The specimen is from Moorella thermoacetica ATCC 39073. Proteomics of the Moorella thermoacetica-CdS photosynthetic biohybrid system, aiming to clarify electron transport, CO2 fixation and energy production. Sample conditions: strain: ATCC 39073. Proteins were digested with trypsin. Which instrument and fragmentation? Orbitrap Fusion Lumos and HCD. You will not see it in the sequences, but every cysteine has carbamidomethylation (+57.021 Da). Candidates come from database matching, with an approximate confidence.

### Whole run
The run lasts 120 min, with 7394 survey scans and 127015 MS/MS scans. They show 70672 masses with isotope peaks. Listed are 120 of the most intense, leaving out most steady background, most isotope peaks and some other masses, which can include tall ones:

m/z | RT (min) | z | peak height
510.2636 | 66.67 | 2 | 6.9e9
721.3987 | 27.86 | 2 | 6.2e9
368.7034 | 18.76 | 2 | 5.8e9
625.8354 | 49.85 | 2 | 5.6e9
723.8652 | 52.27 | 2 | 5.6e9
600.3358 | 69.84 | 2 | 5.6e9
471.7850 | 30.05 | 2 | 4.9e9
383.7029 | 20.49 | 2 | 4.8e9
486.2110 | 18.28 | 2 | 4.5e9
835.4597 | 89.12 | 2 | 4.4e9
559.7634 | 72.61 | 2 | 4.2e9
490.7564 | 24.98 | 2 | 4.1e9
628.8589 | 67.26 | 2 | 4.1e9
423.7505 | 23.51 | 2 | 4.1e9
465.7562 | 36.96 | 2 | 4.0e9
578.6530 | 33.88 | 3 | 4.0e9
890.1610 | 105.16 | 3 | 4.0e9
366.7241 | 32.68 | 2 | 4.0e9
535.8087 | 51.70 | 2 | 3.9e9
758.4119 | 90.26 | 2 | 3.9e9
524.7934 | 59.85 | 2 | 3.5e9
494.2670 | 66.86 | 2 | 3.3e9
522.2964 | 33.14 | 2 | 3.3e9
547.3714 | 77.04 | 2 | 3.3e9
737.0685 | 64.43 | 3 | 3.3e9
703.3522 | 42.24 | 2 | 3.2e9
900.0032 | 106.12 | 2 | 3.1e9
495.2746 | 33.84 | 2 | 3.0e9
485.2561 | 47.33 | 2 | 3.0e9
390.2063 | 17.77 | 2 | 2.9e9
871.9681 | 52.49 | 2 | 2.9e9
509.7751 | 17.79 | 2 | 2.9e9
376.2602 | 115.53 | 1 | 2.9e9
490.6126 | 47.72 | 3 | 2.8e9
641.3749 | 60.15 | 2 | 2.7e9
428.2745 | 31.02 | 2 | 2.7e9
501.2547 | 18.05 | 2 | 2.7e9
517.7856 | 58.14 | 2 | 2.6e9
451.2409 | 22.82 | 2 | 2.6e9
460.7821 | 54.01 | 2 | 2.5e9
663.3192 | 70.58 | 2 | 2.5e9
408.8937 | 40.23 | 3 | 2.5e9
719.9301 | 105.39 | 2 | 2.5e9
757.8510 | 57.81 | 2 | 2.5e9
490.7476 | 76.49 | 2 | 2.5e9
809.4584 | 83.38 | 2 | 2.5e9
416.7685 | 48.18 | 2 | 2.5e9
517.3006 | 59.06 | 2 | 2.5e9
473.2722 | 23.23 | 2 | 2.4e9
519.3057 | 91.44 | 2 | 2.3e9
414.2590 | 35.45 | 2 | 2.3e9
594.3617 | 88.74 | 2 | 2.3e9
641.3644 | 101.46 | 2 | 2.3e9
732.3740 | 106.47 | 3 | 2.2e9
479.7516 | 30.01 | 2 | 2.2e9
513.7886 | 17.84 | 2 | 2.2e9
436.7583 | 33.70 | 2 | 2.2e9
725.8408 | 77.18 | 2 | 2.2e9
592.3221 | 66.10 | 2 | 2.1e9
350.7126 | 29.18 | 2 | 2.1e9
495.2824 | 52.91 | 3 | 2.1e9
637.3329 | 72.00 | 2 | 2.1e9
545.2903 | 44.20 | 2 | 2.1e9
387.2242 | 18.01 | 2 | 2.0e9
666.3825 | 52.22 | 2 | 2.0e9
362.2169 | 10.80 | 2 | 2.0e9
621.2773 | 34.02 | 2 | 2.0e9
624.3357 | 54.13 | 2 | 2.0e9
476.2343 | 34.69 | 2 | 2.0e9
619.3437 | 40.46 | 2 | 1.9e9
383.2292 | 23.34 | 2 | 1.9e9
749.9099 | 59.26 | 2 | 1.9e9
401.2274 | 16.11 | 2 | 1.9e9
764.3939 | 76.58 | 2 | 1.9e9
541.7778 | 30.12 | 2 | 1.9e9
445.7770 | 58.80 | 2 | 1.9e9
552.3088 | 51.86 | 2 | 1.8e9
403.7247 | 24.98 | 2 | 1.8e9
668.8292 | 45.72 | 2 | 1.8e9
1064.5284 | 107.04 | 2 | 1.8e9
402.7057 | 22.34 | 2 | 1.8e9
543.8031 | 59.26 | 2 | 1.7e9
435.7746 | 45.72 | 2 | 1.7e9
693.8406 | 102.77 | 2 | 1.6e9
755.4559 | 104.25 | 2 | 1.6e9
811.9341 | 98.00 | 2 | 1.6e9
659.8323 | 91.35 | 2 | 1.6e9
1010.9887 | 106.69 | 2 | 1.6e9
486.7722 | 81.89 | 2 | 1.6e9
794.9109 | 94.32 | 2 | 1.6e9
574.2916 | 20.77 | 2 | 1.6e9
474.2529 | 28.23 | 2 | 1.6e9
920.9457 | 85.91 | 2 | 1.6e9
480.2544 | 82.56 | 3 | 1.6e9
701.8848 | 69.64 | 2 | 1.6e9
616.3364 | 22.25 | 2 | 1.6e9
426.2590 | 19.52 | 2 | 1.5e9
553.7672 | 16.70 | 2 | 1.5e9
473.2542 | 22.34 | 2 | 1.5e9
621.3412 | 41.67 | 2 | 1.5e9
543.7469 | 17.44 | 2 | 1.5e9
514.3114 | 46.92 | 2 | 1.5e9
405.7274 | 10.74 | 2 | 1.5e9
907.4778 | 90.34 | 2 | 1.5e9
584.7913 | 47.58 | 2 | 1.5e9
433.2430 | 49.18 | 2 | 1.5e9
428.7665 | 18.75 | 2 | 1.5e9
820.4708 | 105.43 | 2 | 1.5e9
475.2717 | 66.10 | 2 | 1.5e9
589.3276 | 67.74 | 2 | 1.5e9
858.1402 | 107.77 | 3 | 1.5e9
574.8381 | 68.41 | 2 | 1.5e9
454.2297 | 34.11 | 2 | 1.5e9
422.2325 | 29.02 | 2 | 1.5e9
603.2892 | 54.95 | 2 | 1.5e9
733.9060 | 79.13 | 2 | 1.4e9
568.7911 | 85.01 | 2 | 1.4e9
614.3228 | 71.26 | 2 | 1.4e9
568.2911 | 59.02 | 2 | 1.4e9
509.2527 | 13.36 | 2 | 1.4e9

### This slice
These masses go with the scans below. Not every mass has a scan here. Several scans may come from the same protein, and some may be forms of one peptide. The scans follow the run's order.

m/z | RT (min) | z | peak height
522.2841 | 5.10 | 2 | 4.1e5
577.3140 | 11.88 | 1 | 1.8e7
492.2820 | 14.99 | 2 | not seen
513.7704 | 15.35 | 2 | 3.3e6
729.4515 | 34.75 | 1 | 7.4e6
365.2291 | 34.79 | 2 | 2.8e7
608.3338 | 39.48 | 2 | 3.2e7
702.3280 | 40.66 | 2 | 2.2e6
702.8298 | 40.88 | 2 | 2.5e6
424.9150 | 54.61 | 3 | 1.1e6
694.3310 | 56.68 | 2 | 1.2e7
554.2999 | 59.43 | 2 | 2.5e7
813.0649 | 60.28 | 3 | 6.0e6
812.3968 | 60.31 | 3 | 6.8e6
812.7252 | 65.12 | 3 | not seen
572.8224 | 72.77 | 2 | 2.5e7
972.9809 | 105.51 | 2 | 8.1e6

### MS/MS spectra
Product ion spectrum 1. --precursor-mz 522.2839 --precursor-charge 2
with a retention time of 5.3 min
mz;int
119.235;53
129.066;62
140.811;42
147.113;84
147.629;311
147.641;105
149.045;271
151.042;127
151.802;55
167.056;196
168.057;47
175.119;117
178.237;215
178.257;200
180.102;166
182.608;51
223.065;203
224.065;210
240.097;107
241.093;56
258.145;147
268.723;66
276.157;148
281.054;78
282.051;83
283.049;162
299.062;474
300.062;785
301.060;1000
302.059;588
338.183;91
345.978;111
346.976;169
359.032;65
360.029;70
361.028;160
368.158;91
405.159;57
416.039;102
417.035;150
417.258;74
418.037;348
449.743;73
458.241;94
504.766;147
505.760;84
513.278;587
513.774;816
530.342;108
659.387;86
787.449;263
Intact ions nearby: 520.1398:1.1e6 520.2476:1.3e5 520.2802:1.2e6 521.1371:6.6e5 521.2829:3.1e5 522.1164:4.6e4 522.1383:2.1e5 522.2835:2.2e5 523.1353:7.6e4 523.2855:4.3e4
What each peak is: 175.119 y1+ +R, 417.258 y3+ +NK, 530.342 y4+ +L, 659.387 y5+ +E, 787.449 y6+ +Q, 449.743 y7-NH3++, 240.097 b2-NH3+, 368.158 b3-NH3+, 513.278 precursor-H2O++, 513.774 precursor-NH3++
Interpretation: QQQELNKR, probability 98%
From: Citramalate synthase (Moth_2251, Q2RGA1)

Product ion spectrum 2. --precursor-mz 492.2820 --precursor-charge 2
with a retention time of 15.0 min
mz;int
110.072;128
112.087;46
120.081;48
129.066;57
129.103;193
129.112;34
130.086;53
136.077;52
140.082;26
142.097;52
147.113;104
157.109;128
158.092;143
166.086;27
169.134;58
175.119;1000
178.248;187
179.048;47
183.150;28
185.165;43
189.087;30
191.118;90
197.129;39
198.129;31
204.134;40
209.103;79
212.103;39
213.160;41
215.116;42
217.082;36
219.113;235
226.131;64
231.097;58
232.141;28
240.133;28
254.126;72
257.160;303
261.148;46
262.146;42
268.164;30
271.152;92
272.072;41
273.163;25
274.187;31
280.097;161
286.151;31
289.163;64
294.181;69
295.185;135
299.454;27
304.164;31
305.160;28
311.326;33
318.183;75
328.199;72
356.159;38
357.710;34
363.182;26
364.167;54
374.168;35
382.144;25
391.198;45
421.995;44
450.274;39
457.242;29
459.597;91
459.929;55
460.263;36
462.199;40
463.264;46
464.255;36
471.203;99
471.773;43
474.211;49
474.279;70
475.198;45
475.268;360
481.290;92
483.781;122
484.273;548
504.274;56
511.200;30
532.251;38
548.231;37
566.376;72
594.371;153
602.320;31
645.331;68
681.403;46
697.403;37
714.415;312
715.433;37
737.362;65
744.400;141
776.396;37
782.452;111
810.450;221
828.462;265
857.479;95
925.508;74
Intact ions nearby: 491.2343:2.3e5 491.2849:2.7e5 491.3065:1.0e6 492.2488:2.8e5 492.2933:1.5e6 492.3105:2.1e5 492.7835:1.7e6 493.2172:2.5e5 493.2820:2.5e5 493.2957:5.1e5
What each peak is: nothing assigned
Interpretation: no confident match
A peptide near this m/z would explain some peaks: RNPIISER, 2+, precursor 492.78. Ions: 175.119 y1+, 271.152 b2+, 304.164 y2+, 481.290 b4+, 504.274 y4+, 594.371 b5+, 681.403 b6+, 714.415 y6+, 810.450 b7+, 828.462 y7+

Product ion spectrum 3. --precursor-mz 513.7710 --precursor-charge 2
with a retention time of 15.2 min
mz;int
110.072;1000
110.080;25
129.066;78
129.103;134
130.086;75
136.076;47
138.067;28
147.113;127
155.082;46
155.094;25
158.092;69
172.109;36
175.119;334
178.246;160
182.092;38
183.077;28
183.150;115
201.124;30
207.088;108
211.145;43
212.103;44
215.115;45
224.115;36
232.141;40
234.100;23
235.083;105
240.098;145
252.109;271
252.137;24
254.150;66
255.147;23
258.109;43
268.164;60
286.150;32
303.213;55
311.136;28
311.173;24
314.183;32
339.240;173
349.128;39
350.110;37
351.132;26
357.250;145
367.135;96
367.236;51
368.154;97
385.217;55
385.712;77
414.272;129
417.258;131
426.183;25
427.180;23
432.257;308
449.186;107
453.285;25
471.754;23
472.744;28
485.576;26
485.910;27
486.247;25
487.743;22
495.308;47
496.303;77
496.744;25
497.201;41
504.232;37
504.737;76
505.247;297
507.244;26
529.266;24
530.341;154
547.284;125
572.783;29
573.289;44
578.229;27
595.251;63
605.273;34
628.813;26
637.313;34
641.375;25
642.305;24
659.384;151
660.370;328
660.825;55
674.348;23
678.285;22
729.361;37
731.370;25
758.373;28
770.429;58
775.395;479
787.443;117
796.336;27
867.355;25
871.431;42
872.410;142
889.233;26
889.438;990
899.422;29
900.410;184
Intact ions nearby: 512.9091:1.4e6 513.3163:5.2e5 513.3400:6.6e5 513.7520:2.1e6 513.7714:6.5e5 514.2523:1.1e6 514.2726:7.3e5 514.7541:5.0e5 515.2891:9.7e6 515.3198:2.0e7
Against scan 1, this peptide measures about 17.03 Da lighter. Shared peaks include scan 1's y1+, y3+, y4+, y5+ and y6+.
What each peak is: 175.119 y1+ +R, 303.213 y2+ +K, 417.258 y3+ +N, 530.341 y4+ +L, 659.384 y5+ +E, 787.443 y6+ +Q, 240.098 b2+ +(pyro)-QQ, 368.154 b3+ +Q, 497.201 b4+ +E, 158.092 y1-NH3+, 641.375 y5-H2O+, 385.217 y6-H2O++, 385.712 y6-NH3++, 351.132 b3-NH3+, 212.103 a2+
Interpretation: (pyro)-QQQELNKR, probability 99%
From: Citramalate synthase (Moth_2251, Q2RGA1)
Probable co-eluting peptide: HNDLDTVGR, 2+, precursor 513.75. Ions: 232.141 y2+, 252.109 b2+, 367.135 b3+, 432.257 y4+, 547.284 y5+, 595.251 b5+, 660.370 y6+, 775.395 y7+, 889.438 y8+

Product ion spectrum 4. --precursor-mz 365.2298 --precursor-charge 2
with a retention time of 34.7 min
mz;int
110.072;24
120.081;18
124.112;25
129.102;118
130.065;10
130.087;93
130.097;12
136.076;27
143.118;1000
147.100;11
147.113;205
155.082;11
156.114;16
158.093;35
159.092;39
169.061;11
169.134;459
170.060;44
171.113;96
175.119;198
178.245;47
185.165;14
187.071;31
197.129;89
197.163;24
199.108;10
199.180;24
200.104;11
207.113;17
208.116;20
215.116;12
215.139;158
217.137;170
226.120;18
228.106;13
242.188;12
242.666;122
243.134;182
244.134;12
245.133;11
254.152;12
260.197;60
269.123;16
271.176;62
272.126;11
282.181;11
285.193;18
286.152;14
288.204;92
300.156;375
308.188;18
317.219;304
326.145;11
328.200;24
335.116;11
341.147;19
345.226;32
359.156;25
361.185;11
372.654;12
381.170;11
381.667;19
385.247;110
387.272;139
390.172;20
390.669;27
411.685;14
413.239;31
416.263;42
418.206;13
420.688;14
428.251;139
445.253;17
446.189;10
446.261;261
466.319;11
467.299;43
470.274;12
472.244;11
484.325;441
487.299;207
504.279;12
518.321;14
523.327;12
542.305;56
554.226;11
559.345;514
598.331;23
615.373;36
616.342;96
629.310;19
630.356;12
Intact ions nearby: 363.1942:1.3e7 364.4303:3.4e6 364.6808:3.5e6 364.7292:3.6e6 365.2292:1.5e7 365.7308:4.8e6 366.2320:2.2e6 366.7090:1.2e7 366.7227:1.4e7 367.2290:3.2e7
What each peak is: 147.113 y1+ +K, 260.197 y2+ +I, 317.219 y3+ +G, 446.261 y4+ +E, 559.345 y5+ +I, 171.113 b2+ +GI, 413.239 b4+ +IE, 129.102 y1-H2O+, 130.087 y1-NH3+, 242.188 y2-H2O+, 428.251 y4-H2O+, 143.118 a2+, 385.247 a4+, 300.156 int(IEG)
Interpretation: GIIEGIK, probability 85%
From: Citramalate synthase (Moth_2251, Q2RGA1)

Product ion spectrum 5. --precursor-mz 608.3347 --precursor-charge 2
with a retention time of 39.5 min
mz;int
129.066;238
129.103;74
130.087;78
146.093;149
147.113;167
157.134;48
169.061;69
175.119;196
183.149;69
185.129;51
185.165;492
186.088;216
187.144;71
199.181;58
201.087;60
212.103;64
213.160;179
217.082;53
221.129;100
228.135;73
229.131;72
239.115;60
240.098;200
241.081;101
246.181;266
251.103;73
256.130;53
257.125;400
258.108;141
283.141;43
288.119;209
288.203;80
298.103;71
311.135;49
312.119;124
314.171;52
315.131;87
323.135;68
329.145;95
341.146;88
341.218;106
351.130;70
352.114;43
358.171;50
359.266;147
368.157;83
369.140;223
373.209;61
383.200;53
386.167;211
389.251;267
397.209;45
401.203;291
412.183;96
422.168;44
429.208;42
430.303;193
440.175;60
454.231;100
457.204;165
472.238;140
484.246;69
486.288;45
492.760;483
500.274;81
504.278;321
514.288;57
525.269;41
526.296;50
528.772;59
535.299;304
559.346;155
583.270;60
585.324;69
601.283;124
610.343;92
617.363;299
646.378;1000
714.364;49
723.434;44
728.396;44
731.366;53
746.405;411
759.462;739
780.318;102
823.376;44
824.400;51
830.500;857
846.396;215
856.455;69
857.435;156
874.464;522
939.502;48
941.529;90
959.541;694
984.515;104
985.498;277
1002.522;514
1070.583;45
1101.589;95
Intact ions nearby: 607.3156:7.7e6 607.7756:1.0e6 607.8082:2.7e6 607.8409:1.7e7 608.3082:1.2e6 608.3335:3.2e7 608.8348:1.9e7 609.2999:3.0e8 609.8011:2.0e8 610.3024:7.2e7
What each peak is: 147.113 y1+ +K, 246.181 y2+ +V, 359.266 y3+ +I, 430.303 y4+ +A, 559.346 y5+ +E, 646.378 y6+ +S, 759.462 y7+ +I, 830.500 y8+ +A, 959.541 y9+ +E, 129.066 b2+ +AG, 257.125 b3+ +Q, 386.167 b4+ +E, 457.204 b5+ +A, 129.103 y1-H2O+, 130.087 y1-NH3+, 941.529 y9-H2O+, 1070.583 y10-NH3+, 535.299 y10-H2O++, 239.115 b3-H2O+, 240.098 b3-NH3+, 368.157 b4-H2O+, 369.140 b4-NH3+, 440.175 b5-NH3+, 229.131 a3+, 358.171 a4+, 429.208 a5+, 157.134 int(AI-CO), 185.129 int(AI), 186.088 int(GQ), 201.087 int(EA), 217.082 int(SE), 258.108 int(QE), 288.119 int(SEA), 311.135 int(QEA-H2O), 314.171 int(EAI), 315.131 int(GQE), 329.145 int(QEA), 401.203 int(EAIS)
Interpretation: AGQEAISEAIVK, probability 99%
From: Citramalate synthase (Moth_2251, Q2RGA1)
Probable co-eluting peptide: IVQQEIDTIR, 2+, precursor 607.84. Ions: 175.119 y1+, 213.160 b2+, 288.203 y2+, 341.218 b3+, 389.251 y3+, 504.278 y4+, 617.363 y5+, 746.405 y6+, 874.464 y7+, 1002.522 y8+, 1101.589 y9+

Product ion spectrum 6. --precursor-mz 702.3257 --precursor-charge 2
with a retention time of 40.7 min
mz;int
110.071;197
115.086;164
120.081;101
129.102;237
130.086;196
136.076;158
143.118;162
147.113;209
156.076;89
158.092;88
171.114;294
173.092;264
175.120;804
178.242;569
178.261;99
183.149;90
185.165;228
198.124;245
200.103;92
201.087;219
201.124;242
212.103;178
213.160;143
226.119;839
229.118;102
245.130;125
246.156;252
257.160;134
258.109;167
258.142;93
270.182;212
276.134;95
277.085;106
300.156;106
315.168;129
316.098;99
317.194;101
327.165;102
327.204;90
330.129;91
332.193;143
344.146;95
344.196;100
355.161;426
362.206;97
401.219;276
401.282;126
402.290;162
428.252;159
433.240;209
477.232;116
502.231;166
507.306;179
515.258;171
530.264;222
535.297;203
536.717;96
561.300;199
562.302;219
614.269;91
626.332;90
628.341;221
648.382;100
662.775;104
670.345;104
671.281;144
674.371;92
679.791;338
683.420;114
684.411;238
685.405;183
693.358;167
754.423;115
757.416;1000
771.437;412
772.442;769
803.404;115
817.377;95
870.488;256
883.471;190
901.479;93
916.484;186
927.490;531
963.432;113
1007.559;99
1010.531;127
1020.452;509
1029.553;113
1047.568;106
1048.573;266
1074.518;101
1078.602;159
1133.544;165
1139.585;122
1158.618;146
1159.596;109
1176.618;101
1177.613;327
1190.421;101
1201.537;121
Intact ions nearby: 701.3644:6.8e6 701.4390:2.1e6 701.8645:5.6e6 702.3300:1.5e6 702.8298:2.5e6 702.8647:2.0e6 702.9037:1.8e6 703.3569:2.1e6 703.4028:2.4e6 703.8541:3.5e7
What each peak is: 175.120 y1+ +R, 401.219 y3+ +PE, 515.258 y4+ +N, 628.341 y5+ +L, 927.490 y8+ +GLE, 1074.518 y9+ +M(ox), 201.087 b2+ +AE, 330.129 b3+ +E, 158.092 y1-NH3+, 1010.531 y9-CH4SO+, 173.092 a2+
Interpretation: AEEM(ox)GLELNPER, probability 90%
From: Citramalate synthase (Moth_2251, Q2RGA1)

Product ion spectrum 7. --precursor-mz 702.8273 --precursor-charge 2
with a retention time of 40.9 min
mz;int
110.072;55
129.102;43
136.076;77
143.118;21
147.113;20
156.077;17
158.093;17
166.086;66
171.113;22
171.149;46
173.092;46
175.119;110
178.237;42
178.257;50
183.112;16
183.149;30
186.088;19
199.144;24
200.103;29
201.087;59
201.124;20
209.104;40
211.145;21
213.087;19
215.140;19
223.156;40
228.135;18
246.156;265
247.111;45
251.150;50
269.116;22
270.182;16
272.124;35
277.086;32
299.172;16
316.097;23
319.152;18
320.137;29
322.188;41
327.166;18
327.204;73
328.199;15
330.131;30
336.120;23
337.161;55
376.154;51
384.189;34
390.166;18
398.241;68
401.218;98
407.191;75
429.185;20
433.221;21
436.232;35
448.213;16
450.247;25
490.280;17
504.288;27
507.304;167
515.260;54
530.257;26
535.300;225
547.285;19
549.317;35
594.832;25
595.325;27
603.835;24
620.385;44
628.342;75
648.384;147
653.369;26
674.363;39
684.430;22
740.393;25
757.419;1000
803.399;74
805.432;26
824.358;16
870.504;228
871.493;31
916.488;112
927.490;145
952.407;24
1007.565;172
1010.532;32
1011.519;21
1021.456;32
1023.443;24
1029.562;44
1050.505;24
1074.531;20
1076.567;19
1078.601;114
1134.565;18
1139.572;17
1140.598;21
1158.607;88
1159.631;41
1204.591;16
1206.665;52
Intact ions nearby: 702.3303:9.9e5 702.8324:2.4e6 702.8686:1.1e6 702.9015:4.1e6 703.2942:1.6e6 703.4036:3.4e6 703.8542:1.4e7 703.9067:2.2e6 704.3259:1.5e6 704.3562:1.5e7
What each peak is: 175.119 y1+ +R, 401.218 y3+ +PE, 515.260 y4+ +N, 628.342 y5+ +L, 927.490 y8+ +GLE, 1074.531 y9+ +M(ox), 201.087 b2+ +AE, 330.131 b3+ +E, 158.093 y1-NH3+, 384.189 y3-NH3+, 1010.532 y9-CH4SO+, 1139.572 y10-CH4SO+, 173.092 a2+
Interpretation: AEEM(ox)GLELNPER via the M+1 peak, probability 85%
From: Citramalate synthase (Moth_2251, Q2RGA1)

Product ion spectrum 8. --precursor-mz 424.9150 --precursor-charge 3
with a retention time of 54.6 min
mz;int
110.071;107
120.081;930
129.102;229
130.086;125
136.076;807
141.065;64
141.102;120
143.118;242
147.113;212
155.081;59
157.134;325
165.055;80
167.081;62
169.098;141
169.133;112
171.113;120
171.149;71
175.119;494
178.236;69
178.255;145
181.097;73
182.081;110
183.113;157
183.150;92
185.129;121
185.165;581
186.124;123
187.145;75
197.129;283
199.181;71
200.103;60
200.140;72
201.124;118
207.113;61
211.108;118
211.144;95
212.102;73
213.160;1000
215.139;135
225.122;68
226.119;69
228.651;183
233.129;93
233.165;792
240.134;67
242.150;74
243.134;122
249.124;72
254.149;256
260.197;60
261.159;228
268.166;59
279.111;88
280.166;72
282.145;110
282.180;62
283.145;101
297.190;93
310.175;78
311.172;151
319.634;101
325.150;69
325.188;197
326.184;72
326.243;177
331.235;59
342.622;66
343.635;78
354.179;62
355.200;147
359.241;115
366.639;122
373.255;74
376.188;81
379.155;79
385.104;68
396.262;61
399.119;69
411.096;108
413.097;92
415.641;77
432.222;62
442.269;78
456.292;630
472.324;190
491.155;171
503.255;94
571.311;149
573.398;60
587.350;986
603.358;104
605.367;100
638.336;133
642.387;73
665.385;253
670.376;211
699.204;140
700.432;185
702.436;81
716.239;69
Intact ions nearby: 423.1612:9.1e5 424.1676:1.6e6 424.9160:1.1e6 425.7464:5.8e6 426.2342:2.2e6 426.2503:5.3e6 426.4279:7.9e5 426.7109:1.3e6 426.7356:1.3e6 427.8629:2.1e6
What each peak is: 175.119 y1+ +R, 359.241 y3+ +AI, 456.292 y4+ +P, 228.651 y4++, 603.358 y5+ +F, 702.436 y6+ +V, 200.140 b2+ +KA, 442.269 b4+ +LE, 571.311 b5+ +E, 670.376 b6+ +V, 183.113 b2-NH3+, 642.387 a6+, 120.081 imm F
Interpretation: KALEEVFPAIR, probability 99%
From: Citramalate synthase (Moth_2251, Q2RGA1)

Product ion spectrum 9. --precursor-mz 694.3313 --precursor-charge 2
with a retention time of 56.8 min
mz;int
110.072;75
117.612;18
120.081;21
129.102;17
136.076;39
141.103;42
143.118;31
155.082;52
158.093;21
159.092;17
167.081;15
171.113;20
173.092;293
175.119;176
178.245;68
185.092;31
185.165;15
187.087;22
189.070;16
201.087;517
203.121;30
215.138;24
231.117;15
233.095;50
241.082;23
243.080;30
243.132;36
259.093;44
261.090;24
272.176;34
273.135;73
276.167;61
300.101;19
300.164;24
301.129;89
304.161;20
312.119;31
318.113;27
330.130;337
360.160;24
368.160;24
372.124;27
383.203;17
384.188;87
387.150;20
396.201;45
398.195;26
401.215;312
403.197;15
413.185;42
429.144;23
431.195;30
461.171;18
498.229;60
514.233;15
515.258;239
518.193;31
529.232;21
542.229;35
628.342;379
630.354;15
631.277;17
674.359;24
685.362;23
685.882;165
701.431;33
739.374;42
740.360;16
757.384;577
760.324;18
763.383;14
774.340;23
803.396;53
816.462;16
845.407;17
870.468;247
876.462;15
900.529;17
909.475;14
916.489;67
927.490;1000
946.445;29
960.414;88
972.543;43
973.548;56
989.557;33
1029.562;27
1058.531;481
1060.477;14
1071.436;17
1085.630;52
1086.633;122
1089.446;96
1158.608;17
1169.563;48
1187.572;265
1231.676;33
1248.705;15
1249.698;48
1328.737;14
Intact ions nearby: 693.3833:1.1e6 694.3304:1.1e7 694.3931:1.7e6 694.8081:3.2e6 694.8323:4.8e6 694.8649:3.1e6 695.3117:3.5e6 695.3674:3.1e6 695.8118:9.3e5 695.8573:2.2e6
Relative to scan 6, the neutral mass is about 15.99 Da lighter. Recurring here: that scan's b2+, b3+, y1+, y3+, y4+, y5+ and y8+. Shifted by that mass: scan 6's y9+ to 1058.531.
What each peak is: 175.119 y1+ +R, 304.161 y2+ +E, 401.215 y3+ +P, 515.258 y4+ +N, 628.342 y5+ +L, 757.384 y6+ +E, 870.468 y7+ +L, 927.490 y8+ +G, 1058.531 y9+ +M, 1187.572 y10+ +E, 201.087 b2+ +AE, 330.130 b3+ +E, 461.171 b4+ +M, 518.193 b5+ +G, 631.277 b6+ +L, 760.324 b7+ +E, 158.093 y1-NH3+, 383.203 y3-H2O+, 384.188 y3-NH3+, 498.229 y4-NH3+, 739.374 y6-H2O+, 740.360 y6-NH3+, 909.475 y8-H2O+, 1169.563 y10-H2O+, 312.119 b3-H2O+, 173.092 a2+, 143.118 int(GL-CO), 171.113 int(GL), 189.070 int(MG), 215.138 int(LE-CO), 233.095 int(EM-CO), 241.082 int(EE-H2O), 243.080 int(EM-H2O), 243.132 int(LE), 259.093 int(EE), 261.090 int(EM), 300.101 int(EMG-H2O), 318.113 int(EMG), 431.195 int(EMGL)
Interpretation: AEEMGLELNPER, probability 99%
From: Citramalate synthase (Moth_2251, Q2RGA1)
Probable co-eluting peptide: VMEIIEANVNTR, 2+, precursor 694.86. Ions: 231.117 b2+, 276.167 y2+, 360.160 b3+, 674.359 y6+, 803.396 y7+, 916.489 y8+, 1029.562 y9+, 1158.608 y10+

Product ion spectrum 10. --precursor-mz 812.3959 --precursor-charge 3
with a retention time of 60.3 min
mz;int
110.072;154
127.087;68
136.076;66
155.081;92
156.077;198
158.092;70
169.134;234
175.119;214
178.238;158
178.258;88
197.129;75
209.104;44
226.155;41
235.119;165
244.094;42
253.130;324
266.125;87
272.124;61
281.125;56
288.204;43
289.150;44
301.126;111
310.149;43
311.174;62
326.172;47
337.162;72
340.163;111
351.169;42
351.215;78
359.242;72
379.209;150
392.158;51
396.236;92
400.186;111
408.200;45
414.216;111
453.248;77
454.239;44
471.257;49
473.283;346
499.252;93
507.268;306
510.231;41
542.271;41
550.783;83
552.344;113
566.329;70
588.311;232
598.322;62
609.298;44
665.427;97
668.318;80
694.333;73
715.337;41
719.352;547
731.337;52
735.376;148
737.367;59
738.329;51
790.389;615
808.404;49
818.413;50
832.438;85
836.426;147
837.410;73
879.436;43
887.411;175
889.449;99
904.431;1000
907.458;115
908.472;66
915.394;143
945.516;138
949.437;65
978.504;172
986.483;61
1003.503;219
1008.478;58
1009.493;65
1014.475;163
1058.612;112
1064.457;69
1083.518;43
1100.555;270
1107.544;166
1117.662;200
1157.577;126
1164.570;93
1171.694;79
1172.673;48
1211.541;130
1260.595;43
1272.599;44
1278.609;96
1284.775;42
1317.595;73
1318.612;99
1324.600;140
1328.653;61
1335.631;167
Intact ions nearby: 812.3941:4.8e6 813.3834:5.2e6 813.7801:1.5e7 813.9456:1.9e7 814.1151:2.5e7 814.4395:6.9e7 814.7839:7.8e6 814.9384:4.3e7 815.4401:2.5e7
What each peak is: 175.119 y1+ +R, 288.204 y2+ +L, 359.242 y3+ +A, 473.283 y4+ +N, 588.311 y5+ +D, 719.352 y6+ +M, 790.389 y7+ +A, 904.431 y8+ +N, 1003.503 y9+ +V, 1100.555 y10+ +P, 550.783 y10++, 1157.577 y11+ +G, 1328.653 y13+ +GN, 272.124 b3+ +VGD, 400.186 b4+ +Q, 499.252 b5+ +V, 598.322 b6+ +V, 735.376 b7+ +H, 836.426 b8+ +T, 907.458 b9+ +A, 454.239 b9++, 978.504 b10+ +A, 1107.544 b11+ +E, 1164.570 b12+ +G, 1278.609 b13+ +N, 1335.631 b14+ +G, 668.318 b14++, 158.092 y1-NH3+, 887.411 y8-NH3+, 986.483 y9-NH3+, 1083.518 y10-NH3+, 542.271 y10-NH3++, 1009.493 y20-H2O++, 818.413 b8-H2O+, 889.449 b9-H2O+, 1260.595 b13-H2O+, 1318.612 b14-NH3+, 471.257 a5+, 127.087 int(GP-CO), 155.081 int(GP), 169.134 int(PV-CO), 197.129 int(PV), 244.094 int(DQ), 310.149 int(HTA), 311.174 int(PVN), 110.072 imm H
Interpretation: VGDQVVHTAAEGNGPVNAMDNALR, probability 99%
From: Citramalate synthase (Moth_2251, Q2RGA1)

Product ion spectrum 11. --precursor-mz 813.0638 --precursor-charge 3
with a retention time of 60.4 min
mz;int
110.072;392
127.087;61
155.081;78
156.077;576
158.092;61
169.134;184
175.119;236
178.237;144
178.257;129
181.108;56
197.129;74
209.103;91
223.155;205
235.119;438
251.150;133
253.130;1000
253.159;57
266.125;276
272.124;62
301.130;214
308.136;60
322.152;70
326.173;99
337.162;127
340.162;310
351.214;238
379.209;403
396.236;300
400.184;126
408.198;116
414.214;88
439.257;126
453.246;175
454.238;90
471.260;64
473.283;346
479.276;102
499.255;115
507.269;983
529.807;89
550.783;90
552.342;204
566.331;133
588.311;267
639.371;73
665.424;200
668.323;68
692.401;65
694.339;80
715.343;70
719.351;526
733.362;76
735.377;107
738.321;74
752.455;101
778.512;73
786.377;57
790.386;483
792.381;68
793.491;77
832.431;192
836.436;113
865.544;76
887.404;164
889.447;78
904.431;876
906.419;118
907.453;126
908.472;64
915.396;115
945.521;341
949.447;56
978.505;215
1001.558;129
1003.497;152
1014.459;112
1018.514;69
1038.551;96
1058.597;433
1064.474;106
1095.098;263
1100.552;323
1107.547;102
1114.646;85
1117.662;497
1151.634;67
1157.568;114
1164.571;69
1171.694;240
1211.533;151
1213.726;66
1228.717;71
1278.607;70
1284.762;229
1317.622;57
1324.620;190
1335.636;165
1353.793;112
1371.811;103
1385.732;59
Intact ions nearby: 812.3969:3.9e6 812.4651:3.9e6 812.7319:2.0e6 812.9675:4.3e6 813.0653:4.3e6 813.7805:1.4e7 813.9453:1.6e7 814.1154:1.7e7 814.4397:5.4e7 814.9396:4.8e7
What each peak is: 175.119 y1+ +R, 473.283 y4+ +NAL, 588.311 y5+ +D, 719.351 y6+ +M, 790.386 y7+ +A, 904.431 y8+ +N, 1003.497 y9+ +V, 1100.552 y10+ +P, 550.783 y10++, 1157.568 y11+ +G, 1018.514 y20++, 272.124 b3+ +VGD, 400.184 b4+ +Q, 499.255 b5+ +V, 735.377 b7+ +VH, 836.436 b8+ +T, 907.453 b9+ +A, 454.238 b9++, 978.505 b10+ +A, 1107.547 b11+ +E, 1164.571 b12+ +G, 1278.607 b13+ +N, 1335.636 b14+ +G, 668.323 b14++, 158.092 y1-NH3+, 887.404 y8-NH3+, 889.447 b9-H2O+, 1317.622 b14-H2O+, 471.260 a5+, 110.072 imm H
Interpretation: VGDQVVHTAAEGNGPVNAMDNALR via the M+2 peak, probability 99%
From: Citramalate synthase (Moth_2251, Q2RGA1)

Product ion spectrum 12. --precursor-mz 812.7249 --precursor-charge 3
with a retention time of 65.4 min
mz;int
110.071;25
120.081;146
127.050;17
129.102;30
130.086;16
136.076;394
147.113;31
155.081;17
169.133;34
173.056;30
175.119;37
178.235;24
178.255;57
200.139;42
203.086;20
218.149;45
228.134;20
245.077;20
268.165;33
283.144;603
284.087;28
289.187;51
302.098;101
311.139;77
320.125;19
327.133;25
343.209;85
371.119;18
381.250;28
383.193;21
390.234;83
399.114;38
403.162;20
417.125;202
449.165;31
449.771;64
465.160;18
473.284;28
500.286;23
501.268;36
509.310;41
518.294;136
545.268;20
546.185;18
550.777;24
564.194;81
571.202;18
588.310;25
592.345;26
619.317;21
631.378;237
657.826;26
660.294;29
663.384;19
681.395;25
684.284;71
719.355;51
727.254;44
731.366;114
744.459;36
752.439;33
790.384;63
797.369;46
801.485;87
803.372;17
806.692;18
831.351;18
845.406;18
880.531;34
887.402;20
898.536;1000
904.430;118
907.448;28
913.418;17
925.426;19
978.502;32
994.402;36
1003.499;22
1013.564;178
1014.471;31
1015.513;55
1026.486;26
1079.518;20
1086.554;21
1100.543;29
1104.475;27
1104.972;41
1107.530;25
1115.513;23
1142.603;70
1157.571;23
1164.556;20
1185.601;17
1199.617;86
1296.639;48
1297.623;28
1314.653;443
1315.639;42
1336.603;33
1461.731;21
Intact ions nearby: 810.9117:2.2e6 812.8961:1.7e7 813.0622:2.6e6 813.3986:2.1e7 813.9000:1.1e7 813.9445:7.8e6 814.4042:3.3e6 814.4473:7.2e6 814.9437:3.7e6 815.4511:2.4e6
Against scan 10, this peptide measures about 0.99 Da heavier. The peaks in common include scan 10's y5+, y6+, y7+, y8+, y9+, y10+, y10++ and y11+. Moved by the same mass: scan 10's b14+ to 1336.603.
What each peak is: 175.119 y1+ +R, 473.284 y4+ +NAL, 588.310 y5+ +D, 719.355 y6+ +M, 790.384 y7+ +A, 904.430 y8+ +N, 1003.499 y9+ +V, 1100.543 y10+ +P, 550.777 y10++, 1157.571 y11+ +G, 907.448 b9+, 978.502 b10+ +A, 1107.530 b11+ +E, 1164.556 b12+ +G, 1336.603 b14+ +N(deam)G, 887.402 y8-NH3+, 545.268 b11-H2O++, 660.294 b14-NH3++, 129.102 a2+, 110.071 imm H
Interpretation: VGDQVVHTAAEGN(deam)GPVNAMDNALR, probability 90%
From: Citramalate synthase (Moth_2251, Q2RGA1)

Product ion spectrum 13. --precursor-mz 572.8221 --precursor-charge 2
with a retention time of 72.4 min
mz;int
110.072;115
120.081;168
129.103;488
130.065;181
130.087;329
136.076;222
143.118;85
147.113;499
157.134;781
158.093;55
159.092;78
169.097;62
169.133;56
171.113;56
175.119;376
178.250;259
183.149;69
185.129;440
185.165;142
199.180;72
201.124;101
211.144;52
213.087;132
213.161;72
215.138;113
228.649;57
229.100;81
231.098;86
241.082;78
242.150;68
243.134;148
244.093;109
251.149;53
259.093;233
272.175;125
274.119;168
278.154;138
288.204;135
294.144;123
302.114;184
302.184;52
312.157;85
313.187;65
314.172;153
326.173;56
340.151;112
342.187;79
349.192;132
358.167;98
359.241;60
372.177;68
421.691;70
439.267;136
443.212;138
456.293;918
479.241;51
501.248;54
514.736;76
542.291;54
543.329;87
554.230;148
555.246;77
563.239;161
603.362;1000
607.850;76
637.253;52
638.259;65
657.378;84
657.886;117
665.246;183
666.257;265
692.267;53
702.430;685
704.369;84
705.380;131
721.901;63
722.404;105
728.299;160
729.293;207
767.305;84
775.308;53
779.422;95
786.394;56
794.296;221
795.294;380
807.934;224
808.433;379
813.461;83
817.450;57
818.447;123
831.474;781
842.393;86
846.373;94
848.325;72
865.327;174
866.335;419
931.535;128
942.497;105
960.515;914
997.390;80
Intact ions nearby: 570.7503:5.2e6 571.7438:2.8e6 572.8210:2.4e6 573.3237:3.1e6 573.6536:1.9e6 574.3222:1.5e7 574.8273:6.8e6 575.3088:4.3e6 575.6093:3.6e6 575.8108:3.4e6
Against scan 8, the neutral mass is about 128.09 Da lighter. The peaks in common include that scan's y1+, y3+, y4+, y5+ and y6+. Shifted by that mass: scan 8's b4+ to 314.172 (b3+ here), b5+ to 443.212 (b4+ here).
What each peak is: 175.119 y1+ +R, 288.204 y2+ +I, 359.241 y3+ +A, 456.293 y4+ +P, 603.362 y5+ +F, 302.184 y5++, 702.430 y6+ +V, 831.474 y7+ +E, 960.515 y8+ +E, 185.129 b2+ +AL, 314.172 b3+ +E, 443.212 b4+ +E, 158.093 y1-NH3+, 439.267 y4-NH3+, 813.461 y7-H2O+, 942.497 y8-H2O+, 157.134 a2+, 169.097 int(PA), 215.138 int(LE-CO), 231.098 int(EE-CO), 241.082 int(EE-H2O), 243.134 int(LE), 259.093 int(EE), 372.177 int(LEE), 120.081 imm F
Interpretation: ALEEVFPAIR, probability 99%
From: Citramalate synthase (Moth_2251, Q2RGA1)

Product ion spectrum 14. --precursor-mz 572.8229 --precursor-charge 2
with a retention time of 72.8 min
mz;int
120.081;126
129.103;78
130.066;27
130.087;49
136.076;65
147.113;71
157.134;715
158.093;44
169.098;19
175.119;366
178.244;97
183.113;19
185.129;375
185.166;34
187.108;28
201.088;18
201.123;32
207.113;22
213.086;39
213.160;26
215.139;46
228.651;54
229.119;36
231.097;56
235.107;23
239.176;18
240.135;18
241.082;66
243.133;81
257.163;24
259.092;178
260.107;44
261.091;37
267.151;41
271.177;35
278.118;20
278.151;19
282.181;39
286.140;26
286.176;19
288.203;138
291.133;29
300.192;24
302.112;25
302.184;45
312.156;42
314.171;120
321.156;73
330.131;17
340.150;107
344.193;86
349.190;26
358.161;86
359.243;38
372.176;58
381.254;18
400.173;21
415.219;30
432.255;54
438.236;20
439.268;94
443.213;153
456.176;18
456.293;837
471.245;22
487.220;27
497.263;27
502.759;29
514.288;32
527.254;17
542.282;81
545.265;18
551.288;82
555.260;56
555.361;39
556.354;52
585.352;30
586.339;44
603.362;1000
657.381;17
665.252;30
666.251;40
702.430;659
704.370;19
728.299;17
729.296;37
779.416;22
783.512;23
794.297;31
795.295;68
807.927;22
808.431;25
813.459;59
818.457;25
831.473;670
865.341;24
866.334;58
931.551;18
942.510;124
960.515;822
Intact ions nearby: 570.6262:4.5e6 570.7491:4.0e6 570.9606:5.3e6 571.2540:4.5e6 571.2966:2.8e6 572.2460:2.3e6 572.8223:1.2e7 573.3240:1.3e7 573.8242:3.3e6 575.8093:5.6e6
Same precursor as scan 13 and at about the same time. Recurring here: that scan's y2+, y3+, y4+, y5+, y5++, y6+, y7+ and y8+.
What each peak is: 175.119 y1+ +R, 288.203 y2+ +I, 359.243 y3+ +A, 456.293 y4+ +P, 603.362 y5+ +F, 302.184 y5++, 702.430 y6+ +V, 831.473 y7+ +E, 960.515 y8+ +E, 185.129 b2+ +AL, 314.171 b3+ +E, 443.213 b4+ +E, 542.282 b5+ +V, 158.093 y1-NH3+, 271.177 y2-NH3+, 439.268 y4-NH3+, 586.339 y5-NH3+, 813.459 y7-H2O+, 942.510 y8-H2O+, 157.134 a2+, 286.176 a3+, 415.219 a4+, 514.288 a5+, 169.098 int(PA), 201.123 int(EV-CO), 215.139 int(LE-CO), 229.119 int(EV), 231.097 int(EE-CO), 241.082 int(EE-H2O), 243.133 int(LE), 259.092 int(EE), 282.181 int(PAI), 340.150 int(EEV-H2O), 358.161 int(EEV), 372.176 int(LEE), 471.245 int(LEEV), 120.081 imm F
Interpretation: ALEEVFPAIR, probability 99%
From: Citramalate synthase (Moth_2251, Q2RGA1)

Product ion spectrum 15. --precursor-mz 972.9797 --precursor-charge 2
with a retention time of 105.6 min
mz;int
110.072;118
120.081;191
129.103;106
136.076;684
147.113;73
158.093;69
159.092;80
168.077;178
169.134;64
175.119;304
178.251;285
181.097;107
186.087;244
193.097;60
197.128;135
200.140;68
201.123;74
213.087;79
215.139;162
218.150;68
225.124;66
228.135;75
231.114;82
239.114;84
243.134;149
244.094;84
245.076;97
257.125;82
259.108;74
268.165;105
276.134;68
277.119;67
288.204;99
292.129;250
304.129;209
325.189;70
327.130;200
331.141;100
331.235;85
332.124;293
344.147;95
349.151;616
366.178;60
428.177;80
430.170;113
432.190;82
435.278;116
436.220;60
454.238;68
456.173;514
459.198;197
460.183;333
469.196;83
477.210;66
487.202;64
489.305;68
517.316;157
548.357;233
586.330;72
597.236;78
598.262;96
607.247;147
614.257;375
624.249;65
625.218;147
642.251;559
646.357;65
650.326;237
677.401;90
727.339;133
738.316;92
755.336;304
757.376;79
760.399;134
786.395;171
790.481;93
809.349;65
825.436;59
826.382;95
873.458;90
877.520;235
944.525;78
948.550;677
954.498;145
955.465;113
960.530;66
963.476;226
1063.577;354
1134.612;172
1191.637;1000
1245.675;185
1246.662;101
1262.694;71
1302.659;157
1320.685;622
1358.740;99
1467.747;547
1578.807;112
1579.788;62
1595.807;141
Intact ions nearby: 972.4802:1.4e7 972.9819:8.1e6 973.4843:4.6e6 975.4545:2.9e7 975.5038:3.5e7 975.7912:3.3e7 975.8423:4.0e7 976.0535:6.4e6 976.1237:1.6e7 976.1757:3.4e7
What each peak is: 175.119 y1+ +R, 288.204 y2+ +L, 435.278 y3+ +F, 548.357 y4+ +L, 677.401 y5+ +E, 790.481 y6+ +L, 877.520 y7+ +S, 948.550 y8+ +A, 1063.577 y9+ +D, 1134.612 y10+ +A, 1191.637 y11+ +G, 1320.685 y12+ +E, 1467.747 y13+ +F, 1595.807 y14+ +Q, 186.087 b2+ +QG, 349.151 b3+ +Y, 477.210 b4+ +Q, 1302.659 y12-H2O+, 168.077 b2-H2O+, 331.141 b3-H2O+, 332.124 b3-NH3+, 459.198 b4-H2O+, 460.183 b4-NH3+, 607.247 b5-NH3+, 158.093 a2+, 963.476 precursor-H2O++, 201.123 int(SL), 215.139 int(LE-CO), 225.124 int(LE-H2O), 243.134 int(LE), 244.094 int(GAD), 259.108 int(FE-H2O), 276.134 int(QF), 277.119 int(FE), 292.129 int(YQ), 120.081 imm F, 136.076 imm Y
Interpretation: QGYQFEGADASLELFLR via the M+1 peak, probability 99%
From: Citramalate synthase (Moth_2251, Q2RGA1)

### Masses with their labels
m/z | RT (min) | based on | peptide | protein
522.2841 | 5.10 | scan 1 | QQQELNKR | Citramalate synthase (Q2RGA1)
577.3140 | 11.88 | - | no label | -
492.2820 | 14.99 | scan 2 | no label | -
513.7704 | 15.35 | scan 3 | (pyro)-QQQELNKR | Citramalate synthase (Q2RGA1)
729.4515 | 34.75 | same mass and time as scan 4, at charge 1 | GIIEGIK | Citramalate synthase (Q2RGA1)
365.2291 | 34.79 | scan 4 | GIIEGIK | Citramalate synthase (Q2RGA1)
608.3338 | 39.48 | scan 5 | AGQEAISEAIVK | Citramalate synthase (Q2RGA1)
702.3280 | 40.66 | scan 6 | AEEM(ox)GLELNPER | Citramalate synthase (Q2RGA1)
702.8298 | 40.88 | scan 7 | AEEM(ox)GLELNPER via the M+1 peak | Citramalate synthase (Q2RGA1)
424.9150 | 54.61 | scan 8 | KALEEVFPAIR | Citramalate synthase (Q2RGA1)
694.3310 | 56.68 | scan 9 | AEEMGLELNPER | Citramalate synthase (Q2RGA1)
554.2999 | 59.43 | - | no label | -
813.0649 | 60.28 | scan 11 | VGDQVVHTAAEGNGPVNAMDNALR via the M+2 peak | Citramalate synthase (Q2RGA1)
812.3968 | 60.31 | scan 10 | VGDQVVHTAAEGNGPVNAMDNALR | Citramalate synthase (Q2RGA1)
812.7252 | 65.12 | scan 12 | VGDQVVHTAAEGN(deam)GPVNAMDNALR | Citramalate synthase (Q2RGA1)
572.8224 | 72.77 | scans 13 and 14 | ALEEVFPAIR | Citramalate synthase (Q2RGA1)
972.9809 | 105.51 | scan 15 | QGYQFEGADASLELFLR via the M+1 peak | Citramalate synthase (Q2RGA1)

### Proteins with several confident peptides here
- Scans 1, 3, 4, 5, 6, 7, 8, 9, 10, 11, 12, 13, 14 and 15: 8 peptides of Citramalate synthase (Moth_2251, Q2RGA1). These scans cover residues 343-354, 357-363, 368-384, 407-418, 421-455 and 518-525 of its 533 residues.